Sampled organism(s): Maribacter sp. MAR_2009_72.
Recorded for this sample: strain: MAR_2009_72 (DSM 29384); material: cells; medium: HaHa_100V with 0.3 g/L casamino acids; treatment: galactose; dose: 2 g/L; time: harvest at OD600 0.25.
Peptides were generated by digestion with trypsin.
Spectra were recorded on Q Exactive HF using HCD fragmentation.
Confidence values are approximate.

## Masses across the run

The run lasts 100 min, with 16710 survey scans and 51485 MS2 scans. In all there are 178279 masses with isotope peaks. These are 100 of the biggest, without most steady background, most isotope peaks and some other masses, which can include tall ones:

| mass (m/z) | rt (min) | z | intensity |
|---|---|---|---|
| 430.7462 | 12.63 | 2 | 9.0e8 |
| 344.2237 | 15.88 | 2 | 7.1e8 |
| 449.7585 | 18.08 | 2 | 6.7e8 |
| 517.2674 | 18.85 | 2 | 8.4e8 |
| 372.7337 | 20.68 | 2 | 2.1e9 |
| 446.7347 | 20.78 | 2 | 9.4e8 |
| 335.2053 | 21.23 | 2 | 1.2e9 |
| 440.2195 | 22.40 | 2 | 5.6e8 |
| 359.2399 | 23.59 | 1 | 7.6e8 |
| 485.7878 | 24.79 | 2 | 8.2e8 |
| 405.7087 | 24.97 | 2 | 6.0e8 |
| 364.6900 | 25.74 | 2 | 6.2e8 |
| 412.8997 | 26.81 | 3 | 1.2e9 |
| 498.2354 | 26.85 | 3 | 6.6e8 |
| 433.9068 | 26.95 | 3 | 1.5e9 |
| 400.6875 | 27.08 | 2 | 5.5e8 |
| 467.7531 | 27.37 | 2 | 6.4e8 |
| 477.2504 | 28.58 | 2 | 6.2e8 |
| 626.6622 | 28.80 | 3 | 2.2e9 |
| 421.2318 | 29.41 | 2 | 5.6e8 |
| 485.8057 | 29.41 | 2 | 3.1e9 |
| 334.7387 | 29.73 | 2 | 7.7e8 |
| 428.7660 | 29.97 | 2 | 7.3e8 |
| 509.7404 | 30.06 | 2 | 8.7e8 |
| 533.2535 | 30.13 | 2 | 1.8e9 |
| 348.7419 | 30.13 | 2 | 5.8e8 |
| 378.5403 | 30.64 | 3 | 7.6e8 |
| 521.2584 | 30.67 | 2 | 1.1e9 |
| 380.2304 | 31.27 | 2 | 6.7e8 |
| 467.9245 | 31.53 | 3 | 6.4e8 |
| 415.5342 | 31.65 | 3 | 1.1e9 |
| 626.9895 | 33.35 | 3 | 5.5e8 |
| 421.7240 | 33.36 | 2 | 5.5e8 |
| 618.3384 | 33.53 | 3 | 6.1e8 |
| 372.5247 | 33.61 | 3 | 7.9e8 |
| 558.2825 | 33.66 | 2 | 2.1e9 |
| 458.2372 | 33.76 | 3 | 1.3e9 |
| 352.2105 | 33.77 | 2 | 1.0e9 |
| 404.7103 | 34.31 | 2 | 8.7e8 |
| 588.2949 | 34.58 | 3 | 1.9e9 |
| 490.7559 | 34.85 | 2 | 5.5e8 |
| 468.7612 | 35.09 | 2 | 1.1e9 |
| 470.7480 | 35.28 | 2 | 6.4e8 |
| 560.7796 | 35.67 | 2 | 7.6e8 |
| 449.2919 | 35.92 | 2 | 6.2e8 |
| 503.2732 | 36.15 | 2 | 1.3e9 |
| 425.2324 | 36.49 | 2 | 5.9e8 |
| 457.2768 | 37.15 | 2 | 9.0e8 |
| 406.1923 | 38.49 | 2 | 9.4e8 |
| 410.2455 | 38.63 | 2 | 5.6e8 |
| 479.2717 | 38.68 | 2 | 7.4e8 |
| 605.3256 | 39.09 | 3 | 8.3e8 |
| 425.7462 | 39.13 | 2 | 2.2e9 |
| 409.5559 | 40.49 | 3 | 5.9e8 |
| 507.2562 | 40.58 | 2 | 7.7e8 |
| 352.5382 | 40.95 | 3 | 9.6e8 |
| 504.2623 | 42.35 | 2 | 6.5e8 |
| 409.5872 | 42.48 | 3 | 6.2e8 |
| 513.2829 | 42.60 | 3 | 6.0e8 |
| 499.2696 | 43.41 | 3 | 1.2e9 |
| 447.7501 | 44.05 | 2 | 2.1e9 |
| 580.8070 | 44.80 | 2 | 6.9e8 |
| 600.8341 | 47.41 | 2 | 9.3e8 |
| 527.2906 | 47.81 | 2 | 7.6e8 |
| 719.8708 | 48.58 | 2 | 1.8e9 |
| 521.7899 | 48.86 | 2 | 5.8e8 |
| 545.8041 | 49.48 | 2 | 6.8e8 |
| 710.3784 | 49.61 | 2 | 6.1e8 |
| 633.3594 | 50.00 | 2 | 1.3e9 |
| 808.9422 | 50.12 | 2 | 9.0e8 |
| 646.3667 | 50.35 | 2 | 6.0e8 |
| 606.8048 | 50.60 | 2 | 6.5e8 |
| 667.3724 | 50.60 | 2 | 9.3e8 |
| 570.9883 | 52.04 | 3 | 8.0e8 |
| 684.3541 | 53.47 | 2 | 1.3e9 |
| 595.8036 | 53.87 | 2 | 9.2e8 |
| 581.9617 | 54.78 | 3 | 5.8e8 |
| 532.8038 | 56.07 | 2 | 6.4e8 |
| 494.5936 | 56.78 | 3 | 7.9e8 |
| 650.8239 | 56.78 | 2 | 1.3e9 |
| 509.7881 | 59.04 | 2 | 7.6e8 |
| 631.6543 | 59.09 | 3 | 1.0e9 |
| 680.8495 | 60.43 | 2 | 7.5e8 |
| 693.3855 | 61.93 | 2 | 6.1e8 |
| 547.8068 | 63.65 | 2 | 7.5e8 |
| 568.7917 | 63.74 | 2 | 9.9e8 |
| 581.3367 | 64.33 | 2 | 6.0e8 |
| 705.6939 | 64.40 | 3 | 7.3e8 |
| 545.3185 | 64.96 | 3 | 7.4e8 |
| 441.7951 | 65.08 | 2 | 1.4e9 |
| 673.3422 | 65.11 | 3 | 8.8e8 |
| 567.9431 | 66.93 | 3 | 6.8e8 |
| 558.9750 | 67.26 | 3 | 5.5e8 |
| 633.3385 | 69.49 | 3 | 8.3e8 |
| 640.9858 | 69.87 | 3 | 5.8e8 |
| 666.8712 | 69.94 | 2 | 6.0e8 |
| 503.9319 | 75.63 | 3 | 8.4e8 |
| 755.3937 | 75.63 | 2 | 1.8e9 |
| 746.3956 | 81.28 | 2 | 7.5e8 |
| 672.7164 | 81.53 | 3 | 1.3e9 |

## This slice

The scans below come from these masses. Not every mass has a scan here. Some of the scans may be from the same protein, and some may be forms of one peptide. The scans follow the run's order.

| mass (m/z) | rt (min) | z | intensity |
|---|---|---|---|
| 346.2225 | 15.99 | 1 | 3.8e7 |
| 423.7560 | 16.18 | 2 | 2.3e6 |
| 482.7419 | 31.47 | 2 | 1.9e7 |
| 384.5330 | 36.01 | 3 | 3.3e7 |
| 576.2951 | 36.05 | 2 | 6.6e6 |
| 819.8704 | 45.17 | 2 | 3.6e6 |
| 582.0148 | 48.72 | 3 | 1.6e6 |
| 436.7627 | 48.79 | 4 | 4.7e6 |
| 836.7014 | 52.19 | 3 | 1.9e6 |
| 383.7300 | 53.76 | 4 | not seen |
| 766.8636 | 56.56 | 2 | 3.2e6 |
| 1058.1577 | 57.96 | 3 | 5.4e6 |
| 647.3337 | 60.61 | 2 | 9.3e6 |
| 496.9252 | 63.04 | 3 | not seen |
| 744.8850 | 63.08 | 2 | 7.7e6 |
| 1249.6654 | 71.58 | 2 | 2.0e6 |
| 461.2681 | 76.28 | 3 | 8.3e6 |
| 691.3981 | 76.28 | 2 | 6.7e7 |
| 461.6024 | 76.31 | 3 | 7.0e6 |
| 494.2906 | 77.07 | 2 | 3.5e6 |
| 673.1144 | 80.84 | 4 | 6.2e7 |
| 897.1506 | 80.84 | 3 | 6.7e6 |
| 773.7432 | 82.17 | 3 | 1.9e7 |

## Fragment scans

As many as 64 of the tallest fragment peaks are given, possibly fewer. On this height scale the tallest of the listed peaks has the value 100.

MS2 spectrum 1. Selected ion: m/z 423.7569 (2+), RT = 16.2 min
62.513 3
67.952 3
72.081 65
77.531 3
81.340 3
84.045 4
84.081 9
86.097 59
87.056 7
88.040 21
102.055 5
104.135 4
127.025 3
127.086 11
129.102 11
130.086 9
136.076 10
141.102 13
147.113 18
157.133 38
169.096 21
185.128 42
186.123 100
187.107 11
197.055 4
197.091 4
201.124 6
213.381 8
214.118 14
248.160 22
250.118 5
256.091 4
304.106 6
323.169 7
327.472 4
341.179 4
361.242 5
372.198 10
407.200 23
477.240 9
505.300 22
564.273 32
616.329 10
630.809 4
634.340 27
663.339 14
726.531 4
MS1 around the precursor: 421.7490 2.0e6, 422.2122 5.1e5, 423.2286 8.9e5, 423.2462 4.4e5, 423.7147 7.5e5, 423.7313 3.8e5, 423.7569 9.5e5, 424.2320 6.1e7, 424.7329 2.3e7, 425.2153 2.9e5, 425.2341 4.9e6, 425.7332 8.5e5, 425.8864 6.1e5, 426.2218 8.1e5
Matched peaks: none
ID: unassigned

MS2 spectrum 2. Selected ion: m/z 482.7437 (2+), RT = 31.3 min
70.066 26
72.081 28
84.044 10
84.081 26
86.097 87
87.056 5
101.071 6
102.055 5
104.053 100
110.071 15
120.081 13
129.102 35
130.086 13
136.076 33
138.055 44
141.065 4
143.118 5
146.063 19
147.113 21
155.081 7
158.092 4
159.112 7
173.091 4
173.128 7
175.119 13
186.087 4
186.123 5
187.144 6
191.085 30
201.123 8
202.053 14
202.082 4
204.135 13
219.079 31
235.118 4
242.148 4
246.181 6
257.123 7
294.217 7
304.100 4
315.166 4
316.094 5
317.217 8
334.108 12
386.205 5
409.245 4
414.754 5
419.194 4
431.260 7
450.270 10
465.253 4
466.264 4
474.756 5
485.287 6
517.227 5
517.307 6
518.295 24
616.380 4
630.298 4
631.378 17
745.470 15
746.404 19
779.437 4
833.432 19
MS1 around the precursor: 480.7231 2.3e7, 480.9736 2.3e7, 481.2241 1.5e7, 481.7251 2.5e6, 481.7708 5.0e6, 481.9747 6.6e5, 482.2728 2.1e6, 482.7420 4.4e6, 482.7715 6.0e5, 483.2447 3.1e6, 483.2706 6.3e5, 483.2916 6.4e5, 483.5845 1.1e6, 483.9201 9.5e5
Matched peaks: 147.113 is y1 | 204.135 is y2 | 317.217 is y3 | 431.260 is y4 | 518.295 is y5 | 631.378 is y6 | 746.404 is y7 | 833.432 is y8 | 219.079 is b2 | 334.108 is b3 | 129.102 is y1-H2O | 130.086 is y1-NH3 | 186.123 is y2-H2O | 316.094 is b3-H2O | 191.085 is a2 | 173.128 is int. IS-CO | 201.123 is int. IS | 202.082 is int. SN | 315.166 is int. ISN | 84.081 is imm. K-NH3 | 86.097 is imm. L/I | 87.056 is imm. N | 104.053 is imm. M
ID: MSDISNIGK - very strong, 99%
Protein: a variant or close relative of 1-acyl-sn-glycerol-3-phosphate acyltransferase (SAMN05192540_0095, A0A1H4J3Y2, Maribacter dokdonensis)

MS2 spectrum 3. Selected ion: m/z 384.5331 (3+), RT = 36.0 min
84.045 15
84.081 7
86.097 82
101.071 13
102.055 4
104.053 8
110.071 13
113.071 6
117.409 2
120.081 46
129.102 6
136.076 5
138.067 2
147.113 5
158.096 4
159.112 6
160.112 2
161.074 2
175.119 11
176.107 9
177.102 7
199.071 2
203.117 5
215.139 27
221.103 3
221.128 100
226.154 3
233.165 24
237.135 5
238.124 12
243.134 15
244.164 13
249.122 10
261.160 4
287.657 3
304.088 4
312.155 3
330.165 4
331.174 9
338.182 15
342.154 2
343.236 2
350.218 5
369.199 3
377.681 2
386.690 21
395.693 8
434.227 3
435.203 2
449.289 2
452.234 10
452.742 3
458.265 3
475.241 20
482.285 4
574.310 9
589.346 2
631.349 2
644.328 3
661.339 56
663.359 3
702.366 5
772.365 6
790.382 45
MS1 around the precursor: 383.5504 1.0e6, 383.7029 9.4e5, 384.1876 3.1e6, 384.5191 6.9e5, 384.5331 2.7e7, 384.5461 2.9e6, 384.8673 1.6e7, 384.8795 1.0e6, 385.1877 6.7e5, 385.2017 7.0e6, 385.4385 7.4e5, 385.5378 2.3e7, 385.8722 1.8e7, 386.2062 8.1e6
Matched peaks: 175.119 is y1 | 338.182 is y2 | 475.241 is y3 | 238.124 is y3++ | 574.310 is y4 | 287.657 is y4++ | 661.339 is y5 | 331.174 is y5++ | 790.382 is y6 | 395.693 is y6++ | 452.234 is y7++ | 249.122 is b2 | 772.365 is y6-H2O | 386.690 is y6-H2O++ | 221.128 is a2 | 215.139 is int. IE-CO | 233.165 is int. FI-CO | 237.135 is int. VH | 243.134 is int. IE | 261.160 is int. FI | 312.155 is int. IES-H2O | 330.165 is int. IES | 84.045 is imm. E-H2O | 86.097 is imm. L/I | 102.055 is imm. E | 110.071 is imm. H | 120.081 is imm. F | 136.076 is imm. Y
ID: TFIESVHYR - very strong, 99%

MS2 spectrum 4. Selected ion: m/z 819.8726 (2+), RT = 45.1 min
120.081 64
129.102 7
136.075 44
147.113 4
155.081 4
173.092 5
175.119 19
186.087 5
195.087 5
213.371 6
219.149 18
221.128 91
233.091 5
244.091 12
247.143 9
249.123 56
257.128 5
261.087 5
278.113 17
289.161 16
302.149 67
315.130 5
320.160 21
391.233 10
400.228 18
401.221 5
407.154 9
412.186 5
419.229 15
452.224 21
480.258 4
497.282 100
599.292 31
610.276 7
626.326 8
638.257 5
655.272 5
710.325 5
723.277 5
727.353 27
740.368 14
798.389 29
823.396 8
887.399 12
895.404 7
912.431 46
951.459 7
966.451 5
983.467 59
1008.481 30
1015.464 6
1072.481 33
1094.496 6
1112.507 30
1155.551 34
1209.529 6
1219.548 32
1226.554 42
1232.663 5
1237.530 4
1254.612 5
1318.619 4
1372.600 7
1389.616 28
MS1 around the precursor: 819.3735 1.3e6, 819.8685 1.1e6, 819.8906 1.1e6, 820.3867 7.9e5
Matched peaks: 175.119 is y1 | 289.161 is y2 | 452.224 is y3 | 599.292 is y4 | 727.353 is y5 | 798.389 is y6 | 912.431 is y7 | 983.467 is y8 | 1112.507 is y9 | 1226.554 is y10 | 1389.616 is y11 | 249.123 is b2 | 412.186 is b3 | 655.272 is b5 | 710.325 is y5-NH3 | 895.404 is y7-NH3 | 1094.496 is y9-H2O | 1209.529 is y10-NH3 | 1372.600 is y11-NH3 | 221.128 is a2 | 186.087 is int. AN | 244.091 is int. NE | 278.113 is int. YN | 315.130 is int. NEA | 407.154 is int. YNE | 120.081 is imm. F | 136.075 is imm. Y
ID: TFYNEANAQFYNR at M+1 - very strong, 99%

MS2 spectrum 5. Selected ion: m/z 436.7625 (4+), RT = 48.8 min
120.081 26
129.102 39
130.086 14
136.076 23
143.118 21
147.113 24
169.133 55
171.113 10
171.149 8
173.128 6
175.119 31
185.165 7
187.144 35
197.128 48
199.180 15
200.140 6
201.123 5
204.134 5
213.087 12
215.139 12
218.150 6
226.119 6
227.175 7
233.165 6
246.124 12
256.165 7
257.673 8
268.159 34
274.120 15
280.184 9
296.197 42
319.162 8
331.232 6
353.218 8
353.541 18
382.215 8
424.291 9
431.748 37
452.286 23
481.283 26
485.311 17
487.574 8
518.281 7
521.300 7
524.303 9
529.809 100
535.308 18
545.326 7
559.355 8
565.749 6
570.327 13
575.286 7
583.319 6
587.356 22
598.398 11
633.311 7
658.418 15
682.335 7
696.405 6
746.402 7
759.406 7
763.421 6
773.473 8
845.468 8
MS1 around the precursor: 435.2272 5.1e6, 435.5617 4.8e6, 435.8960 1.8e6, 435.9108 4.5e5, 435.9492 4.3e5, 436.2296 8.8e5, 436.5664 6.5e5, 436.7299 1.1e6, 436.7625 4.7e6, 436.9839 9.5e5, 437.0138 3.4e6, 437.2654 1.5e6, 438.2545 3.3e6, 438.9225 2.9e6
Matched peaks: 175.119 is y1 | 535.308 is y4 | 268.159 is y4++ | 763.421 is y6 | 382.215 is y6++ | 431.748 is y7++ | 481.283 is y8++ | 529.809 is y9++ | 353.541 is y9+++ | 587.356 is b5 | 518.281 is y4-NH3 | 633.311 is y5-NH3 | 746.402 is y6-NH3 | 845.468 is y7-NH3 | 521.300 is y9-NH3++ | 570.327 is b5-NH3 | 296.197 is int. PVV | 424.291 is int. KPVV | 120.081 is imm. F | 136.076 is imm. Y
ID: YKPVVVPVVIDGFRR - very strong, 99%
Protein: 1-acyl-sn-glycerol-3-phosphate acyltransferase (SAMN05192540_0095, A0A1H4J3Y2, Maribacter dokdonensis)

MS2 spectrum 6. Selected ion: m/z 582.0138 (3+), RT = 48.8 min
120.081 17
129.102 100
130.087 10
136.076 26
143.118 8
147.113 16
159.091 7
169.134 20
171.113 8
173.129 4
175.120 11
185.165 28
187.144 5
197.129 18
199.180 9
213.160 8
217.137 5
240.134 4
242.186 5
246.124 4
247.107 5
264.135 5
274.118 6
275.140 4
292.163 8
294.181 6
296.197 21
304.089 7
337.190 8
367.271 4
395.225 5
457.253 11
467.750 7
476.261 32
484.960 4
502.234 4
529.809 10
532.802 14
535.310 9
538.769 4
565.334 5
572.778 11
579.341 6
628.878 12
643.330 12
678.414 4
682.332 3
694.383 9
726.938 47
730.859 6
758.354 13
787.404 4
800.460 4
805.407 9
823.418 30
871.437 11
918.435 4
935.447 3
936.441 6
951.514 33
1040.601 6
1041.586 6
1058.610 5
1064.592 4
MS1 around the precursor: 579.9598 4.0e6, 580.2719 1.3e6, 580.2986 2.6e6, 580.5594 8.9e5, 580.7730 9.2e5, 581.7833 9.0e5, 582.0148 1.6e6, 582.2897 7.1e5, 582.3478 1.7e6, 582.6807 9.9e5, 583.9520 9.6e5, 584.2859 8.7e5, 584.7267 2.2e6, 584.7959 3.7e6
Same neutral mass as scan 5, in a different charge state and at about the same time. Recurring here: scan 5's y1, y4 and y9++.
Matched peaks: 175.120 is y1 | 535.310 is y4 | 1058.610 is y9 | 529.809 is y9++ | 579.341 is y10++ | 628.878 is y11++ | 678.414 is y12++ | 726.938 is y13++ | 484.960 is y13+++ | 292.163 is b2 | 294.181 is b5++ | 1040.601 is y9-H2O | 1041.586 is y9-NH3 | 275.140 is b2-NH3 | 296.197 is int. PVV | 120.081 is imm. F | 136.076 is imm. Y
ID: YKPVVVPVVIDGFRR - very strong, 99%
Protein: 1-acyl-sn-glycerol-3-phosphate acyltransferase (SAMN05192540_0095, A0A1H4J3Y2, Maribacter dokdonensis)
Probably co-isolated: QYLDWGAGPR, 2+, precursor 581.79. Ions: 457.253 is y5 | 643.330 is y6 | 758.354 is y7 | 871.437 is y8

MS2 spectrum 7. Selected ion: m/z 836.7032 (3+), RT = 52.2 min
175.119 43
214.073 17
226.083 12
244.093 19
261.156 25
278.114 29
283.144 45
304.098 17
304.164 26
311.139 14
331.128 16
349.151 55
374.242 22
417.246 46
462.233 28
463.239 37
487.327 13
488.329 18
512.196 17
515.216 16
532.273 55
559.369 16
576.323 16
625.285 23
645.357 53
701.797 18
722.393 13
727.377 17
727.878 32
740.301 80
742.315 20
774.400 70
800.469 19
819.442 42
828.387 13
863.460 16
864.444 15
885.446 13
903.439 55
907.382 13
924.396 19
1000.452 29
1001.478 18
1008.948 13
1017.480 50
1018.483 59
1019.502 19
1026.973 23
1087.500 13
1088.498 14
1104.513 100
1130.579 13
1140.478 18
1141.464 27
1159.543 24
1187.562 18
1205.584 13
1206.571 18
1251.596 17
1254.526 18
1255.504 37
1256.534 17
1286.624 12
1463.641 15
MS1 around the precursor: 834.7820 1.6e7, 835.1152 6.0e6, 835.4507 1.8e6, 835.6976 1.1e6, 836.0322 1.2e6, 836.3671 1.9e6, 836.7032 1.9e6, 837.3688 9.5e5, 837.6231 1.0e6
Matched peaks: 175.119 is y1 | 304.164 is y2 | 417.246 is y3 | 532.273 is y4 | 645.357 is y5 | 774.400 is y6 | 903.439 is y7 | 1017.480 is y8 | 1104.513 is y9 | 1251.596 is y10 | 512.196 is b4 | 625.285 is b5 | 740.301 is b6 | 924.396 is b8 | 1140.478 is b10 | 1254.526 is b11 | 885.446 is y7-H2O | 1000.452 is y8-NH3 | 1087.500 is y9-NH3 | 226.083 is int. NE-H2O | 244.093 is int. NE | 331.128 is int. SEN | 349.151 is int. NFS | 1018.483 is y8 M+1 | 1088.498 is y9-NH3 M+1
ID: MNEHLDPSSENFSNEELDIER at M+3 - strong, 95%

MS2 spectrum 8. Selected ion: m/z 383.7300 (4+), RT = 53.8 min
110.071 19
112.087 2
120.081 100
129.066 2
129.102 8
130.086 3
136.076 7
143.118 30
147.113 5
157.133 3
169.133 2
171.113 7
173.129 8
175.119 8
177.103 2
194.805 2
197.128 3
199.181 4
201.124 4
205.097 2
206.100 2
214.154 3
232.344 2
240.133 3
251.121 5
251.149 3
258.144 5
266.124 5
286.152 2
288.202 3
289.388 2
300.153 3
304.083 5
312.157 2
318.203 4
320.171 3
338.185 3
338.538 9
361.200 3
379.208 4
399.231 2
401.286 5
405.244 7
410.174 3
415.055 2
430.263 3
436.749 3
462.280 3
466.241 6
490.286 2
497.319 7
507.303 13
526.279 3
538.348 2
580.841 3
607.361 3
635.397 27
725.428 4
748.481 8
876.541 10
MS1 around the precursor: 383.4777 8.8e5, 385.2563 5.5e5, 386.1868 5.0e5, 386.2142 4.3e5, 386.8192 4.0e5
Matched peaks: none
ID: not identified
Seems to contain ions of: FGISIHQIPHLLR, 4+, precursor 383.48. Ions: 175.119 is y1 | 205.097 is b2 | 288.202 is y2 | 401.286 is y3 | 538.348 is y4 | 635.397 is y5 | 748.481 is y6 | 876.541 is y7

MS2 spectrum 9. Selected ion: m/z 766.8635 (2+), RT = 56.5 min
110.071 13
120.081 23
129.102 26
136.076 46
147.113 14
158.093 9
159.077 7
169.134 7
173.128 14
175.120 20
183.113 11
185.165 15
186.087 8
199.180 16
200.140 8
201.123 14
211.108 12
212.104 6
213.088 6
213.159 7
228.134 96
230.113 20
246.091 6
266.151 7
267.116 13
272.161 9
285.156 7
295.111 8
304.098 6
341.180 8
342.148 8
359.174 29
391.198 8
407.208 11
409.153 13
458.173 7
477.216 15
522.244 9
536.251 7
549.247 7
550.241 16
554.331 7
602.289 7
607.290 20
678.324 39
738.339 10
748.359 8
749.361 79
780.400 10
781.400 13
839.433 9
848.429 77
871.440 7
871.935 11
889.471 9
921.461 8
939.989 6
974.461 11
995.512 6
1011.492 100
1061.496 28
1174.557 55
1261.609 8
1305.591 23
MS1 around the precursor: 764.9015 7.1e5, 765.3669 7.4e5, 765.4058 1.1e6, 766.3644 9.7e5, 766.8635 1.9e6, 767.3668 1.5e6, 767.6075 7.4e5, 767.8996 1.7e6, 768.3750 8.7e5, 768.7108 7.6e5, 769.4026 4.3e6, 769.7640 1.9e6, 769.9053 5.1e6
Matched peaks: 175.120 is y1 | 407.208 is y3 | 536.251 is y4 | 607.290 is y5 | 678.324 is y6 | 749.361 is y7 | 848.429 is y8 | 1011.492 is y9 | 1174.557 is y10 | 1305.591 is y11 | 228.134 is b2 | 359.174 is b3 | 522.244 is b4 | 158.093 is y1-NH3 | 211.108 is b2-NH3 | 342.148 is b3-NH3 | 200.140 is a2 | 246.091 is int. NM | 267.116 is int. MY-CO | 295.111 is int. MY | 409.153 is int. NMY | 458.173 is int. MYY | 136.076 is imm. Y
ID: LNMYYVAAAETMR - very strong, 99%
Protein: 1-acyl-sn-glycerol-3-phosphate acyltransferase (SAMN05192540_0095, A0A1H4J3Y2, Maribacter dokdonensis)

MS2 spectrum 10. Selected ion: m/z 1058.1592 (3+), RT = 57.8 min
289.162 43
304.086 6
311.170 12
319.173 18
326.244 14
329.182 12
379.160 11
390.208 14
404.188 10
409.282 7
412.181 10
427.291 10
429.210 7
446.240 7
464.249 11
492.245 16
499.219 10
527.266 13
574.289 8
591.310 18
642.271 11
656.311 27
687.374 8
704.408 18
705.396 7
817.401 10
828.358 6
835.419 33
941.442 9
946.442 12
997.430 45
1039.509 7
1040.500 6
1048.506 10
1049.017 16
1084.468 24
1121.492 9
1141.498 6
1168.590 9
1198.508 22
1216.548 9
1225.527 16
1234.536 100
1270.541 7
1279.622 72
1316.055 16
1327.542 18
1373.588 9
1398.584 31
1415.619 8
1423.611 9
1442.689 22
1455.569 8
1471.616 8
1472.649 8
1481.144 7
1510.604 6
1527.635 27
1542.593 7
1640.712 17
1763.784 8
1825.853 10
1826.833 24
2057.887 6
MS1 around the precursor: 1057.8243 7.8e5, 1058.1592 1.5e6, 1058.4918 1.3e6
Matched peaks: 319.173 is y3 | 390.208 is y4 | 527.266 is y5 | 656.311 is y6 | 997.430 is y9 | 499.219 is y9++ | 1084.468 is y10 | 1198.508 is y11 | 1327.542 is y12 | 1398.584 is y13 | 1527.635 is y14 | 1640.712 is y15 | 1121.492 is y20++ | 1234.536 is y22++ | 1316.055 is y23++ | 1423.611 is y25++ | 326.244 is b3 | 427.291 is b4 | 704.408 is b6 | 1510.604 is y14-NH3 | 1225.527 is y22-H2O++ | 1471.616 is y26-NH3++ | 409.282 is b4-H2O | 687.374 is b6-NH3 | 311.170 is int. ITN-H2O | 329.182 is int. ITN | 379.160 is int. TNY | 412.181 is int. PEGQ | 429.210 is int. EWL | 492.245 is int. ITNY | 642.271 is int. PEGQTE
ID: LVITNYPEGQTEWLEAENSPEDEHAGSR at M+1 - very strong, 99%

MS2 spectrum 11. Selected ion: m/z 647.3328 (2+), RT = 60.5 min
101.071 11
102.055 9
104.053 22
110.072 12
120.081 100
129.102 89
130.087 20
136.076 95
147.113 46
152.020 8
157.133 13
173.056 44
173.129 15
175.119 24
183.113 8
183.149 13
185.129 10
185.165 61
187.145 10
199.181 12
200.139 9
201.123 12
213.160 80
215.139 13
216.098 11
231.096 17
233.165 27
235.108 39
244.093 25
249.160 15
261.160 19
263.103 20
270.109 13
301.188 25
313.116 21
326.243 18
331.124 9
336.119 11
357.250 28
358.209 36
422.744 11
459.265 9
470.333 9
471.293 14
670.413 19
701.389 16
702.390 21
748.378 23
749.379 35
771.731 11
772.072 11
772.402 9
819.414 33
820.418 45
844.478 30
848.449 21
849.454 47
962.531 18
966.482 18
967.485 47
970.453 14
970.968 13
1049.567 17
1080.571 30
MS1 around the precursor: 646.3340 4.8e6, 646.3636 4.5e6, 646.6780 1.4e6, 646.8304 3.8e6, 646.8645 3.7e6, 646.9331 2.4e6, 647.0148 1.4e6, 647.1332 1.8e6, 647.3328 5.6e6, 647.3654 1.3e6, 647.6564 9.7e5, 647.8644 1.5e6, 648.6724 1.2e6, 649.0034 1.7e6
Matched peaks: 147.113 is y1 | 301.188 is y3 | 358.209 is y4 | 471.293 is y5 | 701.389 is y7 | 848.449 is y8 | 173.056 is b2 | 244.093 is b3 | 331.124 is b4 | 129.102 is y1-H2O | 130.087 is y1-NH3 | 313.116 is b4-H2O | 216.098 is a3 | 102.055 is imm. E | 120.081 is imm. F | 702.390 is y7 M+1 | 849.454 is y8 M+1
ID: DGASLFTEIGPGK at M+2 - very strong, 99%

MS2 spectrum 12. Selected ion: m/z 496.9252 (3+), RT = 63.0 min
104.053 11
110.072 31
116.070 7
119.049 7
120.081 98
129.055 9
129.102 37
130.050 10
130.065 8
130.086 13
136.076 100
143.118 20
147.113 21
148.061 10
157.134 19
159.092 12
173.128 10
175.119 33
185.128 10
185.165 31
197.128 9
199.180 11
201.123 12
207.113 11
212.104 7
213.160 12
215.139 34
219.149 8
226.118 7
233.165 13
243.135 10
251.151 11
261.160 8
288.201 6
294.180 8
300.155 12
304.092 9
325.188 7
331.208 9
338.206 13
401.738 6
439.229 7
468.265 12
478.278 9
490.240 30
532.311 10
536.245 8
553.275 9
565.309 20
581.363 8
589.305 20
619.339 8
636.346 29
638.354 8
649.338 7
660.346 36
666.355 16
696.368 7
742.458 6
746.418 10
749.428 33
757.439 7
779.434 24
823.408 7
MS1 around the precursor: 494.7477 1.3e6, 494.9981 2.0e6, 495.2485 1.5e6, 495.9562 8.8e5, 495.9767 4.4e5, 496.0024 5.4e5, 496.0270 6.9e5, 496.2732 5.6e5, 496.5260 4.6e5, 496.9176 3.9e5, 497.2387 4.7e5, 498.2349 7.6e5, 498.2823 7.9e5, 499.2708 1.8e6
Matched peaks: 175.119 is y1 | 490.240 is y3 | 589.305 is y4 | 660.346 is y5 | 823.408 is y6 | 212.104 is b2 | 439.229 is b4 | 553.275 is b5 | 666.355 is b6 | 536.245 is b5-NH3 | 325.188 is int. PNL | 136.076 is imm. Y | 159.092 is imm. W
ID: NPNLNLYAVWER - very strong, 99%

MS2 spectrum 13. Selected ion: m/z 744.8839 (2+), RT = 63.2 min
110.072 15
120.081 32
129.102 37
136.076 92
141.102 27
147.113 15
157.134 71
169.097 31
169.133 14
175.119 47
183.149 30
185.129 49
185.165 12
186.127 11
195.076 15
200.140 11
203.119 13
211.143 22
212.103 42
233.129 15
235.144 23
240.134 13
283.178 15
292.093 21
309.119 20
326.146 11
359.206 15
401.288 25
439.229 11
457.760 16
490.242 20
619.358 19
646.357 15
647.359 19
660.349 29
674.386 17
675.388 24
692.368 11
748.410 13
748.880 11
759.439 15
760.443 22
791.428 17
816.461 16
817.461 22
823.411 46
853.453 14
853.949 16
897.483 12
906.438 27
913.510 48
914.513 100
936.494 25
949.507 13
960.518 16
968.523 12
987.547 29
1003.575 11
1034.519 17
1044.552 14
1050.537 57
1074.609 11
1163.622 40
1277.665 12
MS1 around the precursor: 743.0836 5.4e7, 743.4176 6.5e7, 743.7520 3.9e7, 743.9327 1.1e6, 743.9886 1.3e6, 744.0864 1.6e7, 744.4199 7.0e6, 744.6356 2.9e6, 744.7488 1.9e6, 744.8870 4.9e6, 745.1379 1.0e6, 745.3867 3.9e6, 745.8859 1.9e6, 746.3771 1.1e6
Same neutral mass as scan 12, at another charge and at about the same time. The peaks in common include scan 12's b2, b4, y1, y3, y5 and y6.
Matched peaks: 175.119 is y1 | 490.242 is y3 | 660.349 is y5 | 823.411 is y6 | 936.494 is y7 | 1050.537 is y8 | 1163.622 is y9 | 1277.665 is y10 | 212.103 is b2 | 326.146 is b3 | 439.229 is b4 | 195.076 is b2-NH3 | 309.119 is b3-NH3 | 136.076 is imm. Y
ID: NPNLNLYAVWER - very strong, 99%
Probably co-isolated: ALGINPYPAALYPVNATSASIK, 3+, precursor 744.41. Ions: 147.113 is y1 | 185.129 is b2 | 791.428 is y8 | 897.483 is b9 | 968.523 is b10 | 987.547 is y10

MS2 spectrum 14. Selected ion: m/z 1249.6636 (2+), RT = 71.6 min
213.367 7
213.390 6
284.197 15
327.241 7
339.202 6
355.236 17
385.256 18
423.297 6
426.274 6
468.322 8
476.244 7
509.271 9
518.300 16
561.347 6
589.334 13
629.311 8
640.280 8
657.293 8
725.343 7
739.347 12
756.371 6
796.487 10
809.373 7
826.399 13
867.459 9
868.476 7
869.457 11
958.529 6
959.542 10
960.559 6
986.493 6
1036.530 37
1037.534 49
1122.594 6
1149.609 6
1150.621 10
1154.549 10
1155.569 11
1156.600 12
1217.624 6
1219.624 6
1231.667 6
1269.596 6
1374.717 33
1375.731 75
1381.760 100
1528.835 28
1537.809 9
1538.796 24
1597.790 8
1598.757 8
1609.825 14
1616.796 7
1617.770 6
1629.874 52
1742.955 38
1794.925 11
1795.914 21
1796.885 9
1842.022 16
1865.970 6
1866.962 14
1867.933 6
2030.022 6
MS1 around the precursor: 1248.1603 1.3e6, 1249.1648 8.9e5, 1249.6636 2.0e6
Matched peaks: 385.256 is y3 | 796.487 is y6 | 1381.760 is y12 | 1528.835 is y13 | 1629.874 is y14 | 1742.955 is y15 | 1842.022 is y16 | 657.293 is b6 | 756.371 is b7 | 869.457 is b8 | 640.280 is b6-NH3 | 739.347 is b7-NH3
ID: ALNDGWVITFPQGTTTPWKPLR - strong, 90%
Protein: 1-acyl-sn-glycerol-3-phosphate acyltransferase (SAMN05192540_0095, A0A1H4J3Y2, Maribacter dokdonensis)

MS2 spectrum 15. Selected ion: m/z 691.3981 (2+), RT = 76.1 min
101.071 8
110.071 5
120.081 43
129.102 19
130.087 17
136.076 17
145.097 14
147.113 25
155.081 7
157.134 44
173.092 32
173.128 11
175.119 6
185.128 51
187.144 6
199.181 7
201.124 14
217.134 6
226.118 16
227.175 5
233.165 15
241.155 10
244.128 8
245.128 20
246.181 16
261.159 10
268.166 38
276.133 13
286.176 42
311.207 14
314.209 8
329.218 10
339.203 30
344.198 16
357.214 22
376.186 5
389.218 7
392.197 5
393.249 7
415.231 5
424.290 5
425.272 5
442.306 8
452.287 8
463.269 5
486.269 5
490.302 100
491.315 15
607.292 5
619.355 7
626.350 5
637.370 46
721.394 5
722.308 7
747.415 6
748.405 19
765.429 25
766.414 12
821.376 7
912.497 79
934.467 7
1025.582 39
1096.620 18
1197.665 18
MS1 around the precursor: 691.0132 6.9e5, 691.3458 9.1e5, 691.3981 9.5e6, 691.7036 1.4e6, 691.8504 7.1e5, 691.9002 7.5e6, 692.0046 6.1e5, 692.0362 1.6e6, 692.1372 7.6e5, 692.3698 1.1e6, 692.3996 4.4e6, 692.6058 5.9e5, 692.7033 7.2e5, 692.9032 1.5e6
Matched peaks: 147.113 is y1 | 246.181 is y2 | 393.249 is y3 | 490.302 is y4 | 637.370 is y5 | 765.429 is y6 | 912.497 is y7 | 1025.582 is y8 | 1096.620 is y9 | 1197.665 is y10 | 185.128 is b2 | 286.176 is b3 | 357.214 is b4 | 129.102 is y1-H2O | 130.087 is y1-NH3 | 748.405 is y6-NH3 | 268.166 is b3-H2O | 339.203 is b4-H2O | 452.287 is b5-H2O | 157.134 is a2 | 329.218 is a4 | 145.097 is int. AT-CO | 155.081 is int. AT-H2O | 173.092 is int. AT | 217.134 is int. FP-CO | 226.118 is int. ATA-H2O | 233.165 is int. LF-CO | 244.128 is int. ATA | 245.128 is int. FP | 261.159 is int. LF | 276.133 is int. FQ | 344.198 is int. PFV | 389.218 is int. LFQ | 392.197 is int. FPF | 101.071 is imm. Q | 120.081 is imm. F
ID: LATALFQFPFVK - very strong, 99%

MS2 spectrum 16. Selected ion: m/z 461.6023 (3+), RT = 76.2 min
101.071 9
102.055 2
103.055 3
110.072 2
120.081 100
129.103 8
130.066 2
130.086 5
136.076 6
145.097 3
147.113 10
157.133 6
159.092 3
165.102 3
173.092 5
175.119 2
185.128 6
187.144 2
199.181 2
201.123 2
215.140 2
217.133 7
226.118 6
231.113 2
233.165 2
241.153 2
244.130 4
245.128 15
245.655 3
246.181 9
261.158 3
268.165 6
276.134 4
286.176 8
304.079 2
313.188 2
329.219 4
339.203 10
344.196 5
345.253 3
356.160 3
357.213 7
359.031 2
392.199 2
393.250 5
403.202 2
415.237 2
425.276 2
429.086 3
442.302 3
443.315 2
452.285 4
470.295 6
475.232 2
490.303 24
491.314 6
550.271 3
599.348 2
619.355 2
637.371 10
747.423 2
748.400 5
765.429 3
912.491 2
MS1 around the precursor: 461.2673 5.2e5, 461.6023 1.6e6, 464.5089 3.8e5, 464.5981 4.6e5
Matched peaks: 147.113 is y1 | 246.181 is y2 | 393.250 is y3 | 490.303 is y4 | 245.655 is y4++ | 637.371 is y5 | 765.429 is y6 | 912.491 is y7 | 185.128 is b2 | 286.176 is b3 | 357.213 is b4 | 470.295 is b5 | 129.103 is y1-H2O | 130.086 is y1-NH3 | 748.400 is y6-NH3 | 268.165 is b3-H2O | 339.203 is b4-H2O | 452.285 is b5-H2O | 157.133 is a2 | 329.219 is a4 | 442.302 is a5 | 145.097 is int. AT-CO | 173.092 is int. AT | 217.133 is int. FP-CO | 226.118 is int. ATA-H2O | 233.165 is int. LF-CO | 244.130 is int. ATA | 245.128 is int. FP | 261.158 is int. LF | 276.134 is int. FQ | 344.196 is int. PFV | 392.199 is int. FPF | 101.071 is imm. Q | 120.081 is imm. F
ID: LATALFQFPFVK at M+1 - very strong, 99%

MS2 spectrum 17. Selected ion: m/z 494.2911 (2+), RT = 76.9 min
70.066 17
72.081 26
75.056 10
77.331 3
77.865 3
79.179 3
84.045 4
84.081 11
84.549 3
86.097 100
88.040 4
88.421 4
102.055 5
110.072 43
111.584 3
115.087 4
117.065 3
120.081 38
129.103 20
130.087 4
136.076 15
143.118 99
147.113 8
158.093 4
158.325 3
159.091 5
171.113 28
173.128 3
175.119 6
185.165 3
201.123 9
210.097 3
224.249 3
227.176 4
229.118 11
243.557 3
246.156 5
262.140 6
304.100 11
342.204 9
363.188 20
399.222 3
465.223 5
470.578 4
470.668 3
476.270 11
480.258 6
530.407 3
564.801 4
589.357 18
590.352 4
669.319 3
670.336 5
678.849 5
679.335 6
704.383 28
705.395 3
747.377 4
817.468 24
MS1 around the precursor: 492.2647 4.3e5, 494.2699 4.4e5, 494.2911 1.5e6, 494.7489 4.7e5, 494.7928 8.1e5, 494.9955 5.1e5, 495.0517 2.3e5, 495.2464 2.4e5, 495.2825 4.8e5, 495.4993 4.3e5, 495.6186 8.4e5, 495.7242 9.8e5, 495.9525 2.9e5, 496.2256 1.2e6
Matched peaks: 147.113 is y1 | 262.140 is y2 | 363.188 is y3 | 476.270 is y4 | 589.357 is y5 | 704.383 is y6 | 817.468 is y7 | 171.113 is b2 | 399.222 is b4 | 129.103 is y1-H2O | 130.087 is y1-NH3 | 143.118 is a2 | 201.123 is int. LD-CO | 227.176 is int. IL | 229.118 is int. LD | 342.204 is int. ILD | 84.081 is imm. K-NH3 | 86.097 is imm. L/I | 88.040 is imm. D
ID: GILDLLTDK - very strong, 99%

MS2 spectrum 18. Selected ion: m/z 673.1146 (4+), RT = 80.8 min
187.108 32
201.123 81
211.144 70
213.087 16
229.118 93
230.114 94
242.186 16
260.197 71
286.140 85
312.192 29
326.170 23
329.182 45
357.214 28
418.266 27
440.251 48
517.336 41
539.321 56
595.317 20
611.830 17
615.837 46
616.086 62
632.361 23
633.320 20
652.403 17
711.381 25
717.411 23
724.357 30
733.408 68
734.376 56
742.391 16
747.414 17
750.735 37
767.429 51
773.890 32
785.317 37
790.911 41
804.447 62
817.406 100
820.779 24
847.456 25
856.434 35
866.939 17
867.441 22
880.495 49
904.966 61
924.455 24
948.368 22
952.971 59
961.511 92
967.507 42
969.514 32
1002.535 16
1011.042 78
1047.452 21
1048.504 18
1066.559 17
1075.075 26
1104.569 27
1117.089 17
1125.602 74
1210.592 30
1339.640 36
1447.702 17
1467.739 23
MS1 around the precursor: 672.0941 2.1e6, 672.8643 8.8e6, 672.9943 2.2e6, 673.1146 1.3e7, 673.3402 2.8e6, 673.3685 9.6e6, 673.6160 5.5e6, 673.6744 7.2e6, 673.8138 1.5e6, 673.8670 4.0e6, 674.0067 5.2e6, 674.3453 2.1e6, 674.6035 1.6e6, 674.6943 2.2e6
Matched peaks: 260.197 is y2 | 517.336 is y4 | 632.361 is y5 | 733.408 is y6 | 804.447 is y7 | 967.507 is y8 | 1210.592 is y10 | 1339.640 is y11 | 1467.739 is y12 | 734.376 is y12++ | 790.911 is y13++ | 847.456 is y14++ | 904.966 is y15++ | 961.511 is y16++ | 1011.042 is y17++ | 1075.075 is y18++ | 1125.602 is y19++ | 750.735 is y19+++ | 820.779 is y21+++ | 615.837 is y21++++ | 229.118 is b2 | 326.170 is b3 | 767.429 is b7 | 242.186 is y2-H2O | 1002.535 is y17-NH3++ | 1066.559 is y18-NH3++ | 1117.089 is y19-NH3++ | 969.514 is b17-H2O++ | 201.123 is a2 | 211.144 is int. PI | 213.087 is int. DP | 230.114 is int. TQ | 312.192 is int. PIT | 329.182 is int. TQV | 440.251 is int. PITQ | 539.321 is int. PITQV | 652.403 is int. PITQVL | 616.086 is y21++++ M+1
ID: IDPITQVLDIIKENEYATDKEIK at M+1 - very strong, 99%

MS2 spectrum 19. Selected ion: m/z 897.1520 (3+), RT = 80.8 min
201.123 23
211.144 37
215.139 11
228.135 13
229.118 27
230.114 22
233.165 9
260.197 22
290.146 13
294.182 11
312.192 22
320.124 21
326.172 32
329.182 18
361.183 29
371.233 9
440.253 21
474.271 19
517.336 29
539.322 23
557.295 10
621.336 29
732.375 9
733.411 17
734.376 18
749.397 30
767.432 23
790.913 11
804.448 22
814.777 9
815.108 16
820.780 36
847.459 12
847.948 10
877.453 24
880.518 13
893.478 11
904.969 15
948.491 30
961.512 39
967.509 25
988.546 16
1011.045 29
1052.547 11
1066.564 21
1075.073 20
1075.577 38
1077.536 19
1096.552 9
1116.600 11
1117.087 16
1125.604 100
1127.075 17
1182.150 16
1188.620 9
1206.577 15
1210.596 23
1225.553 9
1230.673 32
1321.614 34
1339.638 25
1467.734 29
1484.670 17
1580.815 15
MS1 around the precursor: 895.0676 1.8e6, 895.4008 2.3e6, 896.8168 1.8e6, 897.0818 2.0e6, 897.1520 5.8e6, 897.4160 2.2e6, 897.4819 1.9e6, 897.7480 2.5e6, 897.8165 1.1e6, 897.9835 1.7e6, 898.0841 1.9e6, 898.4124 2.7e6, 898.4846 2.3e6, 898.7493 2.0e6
Matched peaks: 260.197 is y2 | 517.336 is y4 | 733.411 is y6 | 804.448 is y7 | 967.509 is y8 | 1096.552 is y9 | 1210.596 is y10 | 1339.638 is y11 | 1467.734 is y12 | 734.376 is y12++ | 1580.815 is y13 | 790.913 is y13++ | 847.459 is y14++ | 904.969 is y15++ | 961.512 is y16++ | 1011.045 is y17++ | 1075.073 is y18++ | 1125.604 is y19++ | 1182.150 is y20++ | 1230.673 is y21++ | 820.780 is y21+++ | 229.118 is b2 | 326.172 is b3 | 767.432 is b7 | 880.518 is b8 | 371.233 is y3-H2O | 1066.564 is y18-NH3++ | 1116.600 is y19-H2O++ | 1117.087 is y19-NH3++ | 201.123 is a2 | 211.144 is int. PI | 215.139 is int. IT | 228.135 is int. QV | 230.114 is int. TQ | 294.182 is int. PIT-H2O | 312.192 is int. PIT | 329.182 is int. TQV | 440.253 is int. PITQ | 539.322 is int. PITQV | 1075.577 is y18++ M+1
ID: IDPITQVLDIIKENEYATDKEIK at M+1 - very strong, 99%

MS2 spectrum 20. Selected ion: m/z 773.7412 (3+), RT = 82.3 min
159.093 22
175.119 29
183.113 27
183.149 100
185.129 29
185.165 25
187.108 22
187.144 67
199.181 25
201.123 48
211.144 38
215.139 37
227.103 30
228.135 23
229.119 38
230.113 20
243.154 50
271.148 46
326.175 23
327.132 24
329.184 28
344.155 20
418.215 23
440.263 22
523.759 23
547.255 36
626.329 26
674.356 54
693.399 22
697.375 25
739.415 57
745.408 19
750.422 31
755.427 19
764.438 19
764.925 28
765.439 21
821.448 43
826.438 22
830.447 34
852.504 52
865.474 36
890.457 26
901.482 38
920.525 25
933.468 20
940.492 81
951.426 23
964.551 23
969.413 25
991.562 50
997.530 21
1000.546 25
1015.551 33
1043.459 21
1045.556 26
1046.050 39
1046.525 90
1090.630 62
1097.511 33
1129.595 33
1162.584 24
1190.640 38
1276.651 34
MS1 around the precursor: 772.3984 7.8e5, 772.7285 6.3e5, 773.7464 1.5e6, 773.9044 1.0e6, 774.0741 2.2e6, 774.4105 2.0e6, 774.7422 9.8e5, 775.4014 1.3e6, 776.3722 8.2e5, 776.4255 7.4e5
Matched peaks: 969.413 is y8 | 1097.511 is y9 | 940.492 is y16++ | 1045.556 is y18++ | 697.375 is y18+++ | 229.119 is b2 | 326.175 is b3 | 1090.630 is b10-H2O | 201.123 is a2 | 1046.050 is y18++ M+1
ID: IDPITQVLDIIKENEYATDK at M+1 - moderate, 65%

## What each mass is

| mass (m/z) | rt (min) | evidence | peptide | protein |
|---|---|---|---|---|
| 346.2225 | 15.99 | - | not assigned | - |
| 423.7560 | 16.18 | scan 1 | not assigned | - |
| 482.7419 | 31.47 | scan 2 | MSDISNIGK | a variant or close relative of 1-acyl-sn-glycerol-3-phosphate acyltransferase (A0A1H4J3Y2) |
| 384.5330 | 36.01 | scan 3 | TFIESVHYR | - |
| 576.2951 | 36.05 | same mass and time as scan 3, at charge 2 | TFIESVHYR | - |
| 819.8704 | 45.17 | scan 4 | TFYNEANAQFYNR at M+1 | - |
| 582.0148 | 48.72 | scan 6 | YKPVVVPVVIDGFRR | 1-acyl-sn-glycerol-3-phosphate acyltransferase (A0A1H4J3Y2) |
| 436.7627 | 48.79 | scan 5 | YKPVVVPVVIDGFRR | 1-acyl-sn-glycerol-3-phosphate acyltransferase (A0A1H4J3Y2) |
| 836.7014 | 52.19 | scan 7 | MNEHLDPSSENFSNEELDIER at M+3 | - |
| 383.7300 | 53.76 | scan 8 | not assigned | - |
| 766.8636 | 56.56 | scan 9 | LNMYYVAAAETMR | 1-acyl-sn-glycerol-3-phosphate acyltransferase (A0A1H4J3Y2) |
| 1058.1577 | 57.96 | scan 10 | LVITNYPEGQTEWLEAENSPEDEHAGSR at M+1 | - |
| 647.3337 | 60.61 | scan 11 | DGASLFTEIGPGK at M+2 | - |
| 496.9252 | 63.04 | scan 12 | NPNLNLYAVWER | - |
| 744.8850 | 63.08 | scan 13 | NPNLNLYAVWER | - |
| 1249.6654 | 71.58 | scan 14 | ALNDGWVITFPQGTTTPWKPLR | 1-acyl-sn-glycerol-3-phosphate acyltransferase (A0A1H4J3Y2) |
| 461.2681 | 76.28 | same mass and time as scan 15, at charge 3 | LATALFQFPFVK | - |
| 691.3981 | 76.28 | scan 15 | LATALFQFPFVK | - |
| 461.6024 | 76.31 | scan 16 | LATALFQFPFVK at M+1 | - |
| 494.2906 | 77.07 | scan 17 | GILDLLTDK | - |
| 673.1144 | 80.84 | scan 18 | IDPITQVLDIIKENEYATDKEIK at M+1 | - |
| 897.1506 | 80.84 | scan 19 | IDPITQVLDIIKENEYATDKEIK at M+1 | - |
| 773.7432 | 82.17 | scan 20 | IDPITQVLDIIKENEYATDK at M+1 (uncertain) | - |

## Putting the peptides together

- Scans 2, 5, 6, 9 and 14: 4 peptides of 1-acyl-sn-glycerol-3-phosphate acyltransferase (SAMN05192540_0095, A0A1H4J3Y2, Maribacter dokdonensis) or of its close relatives.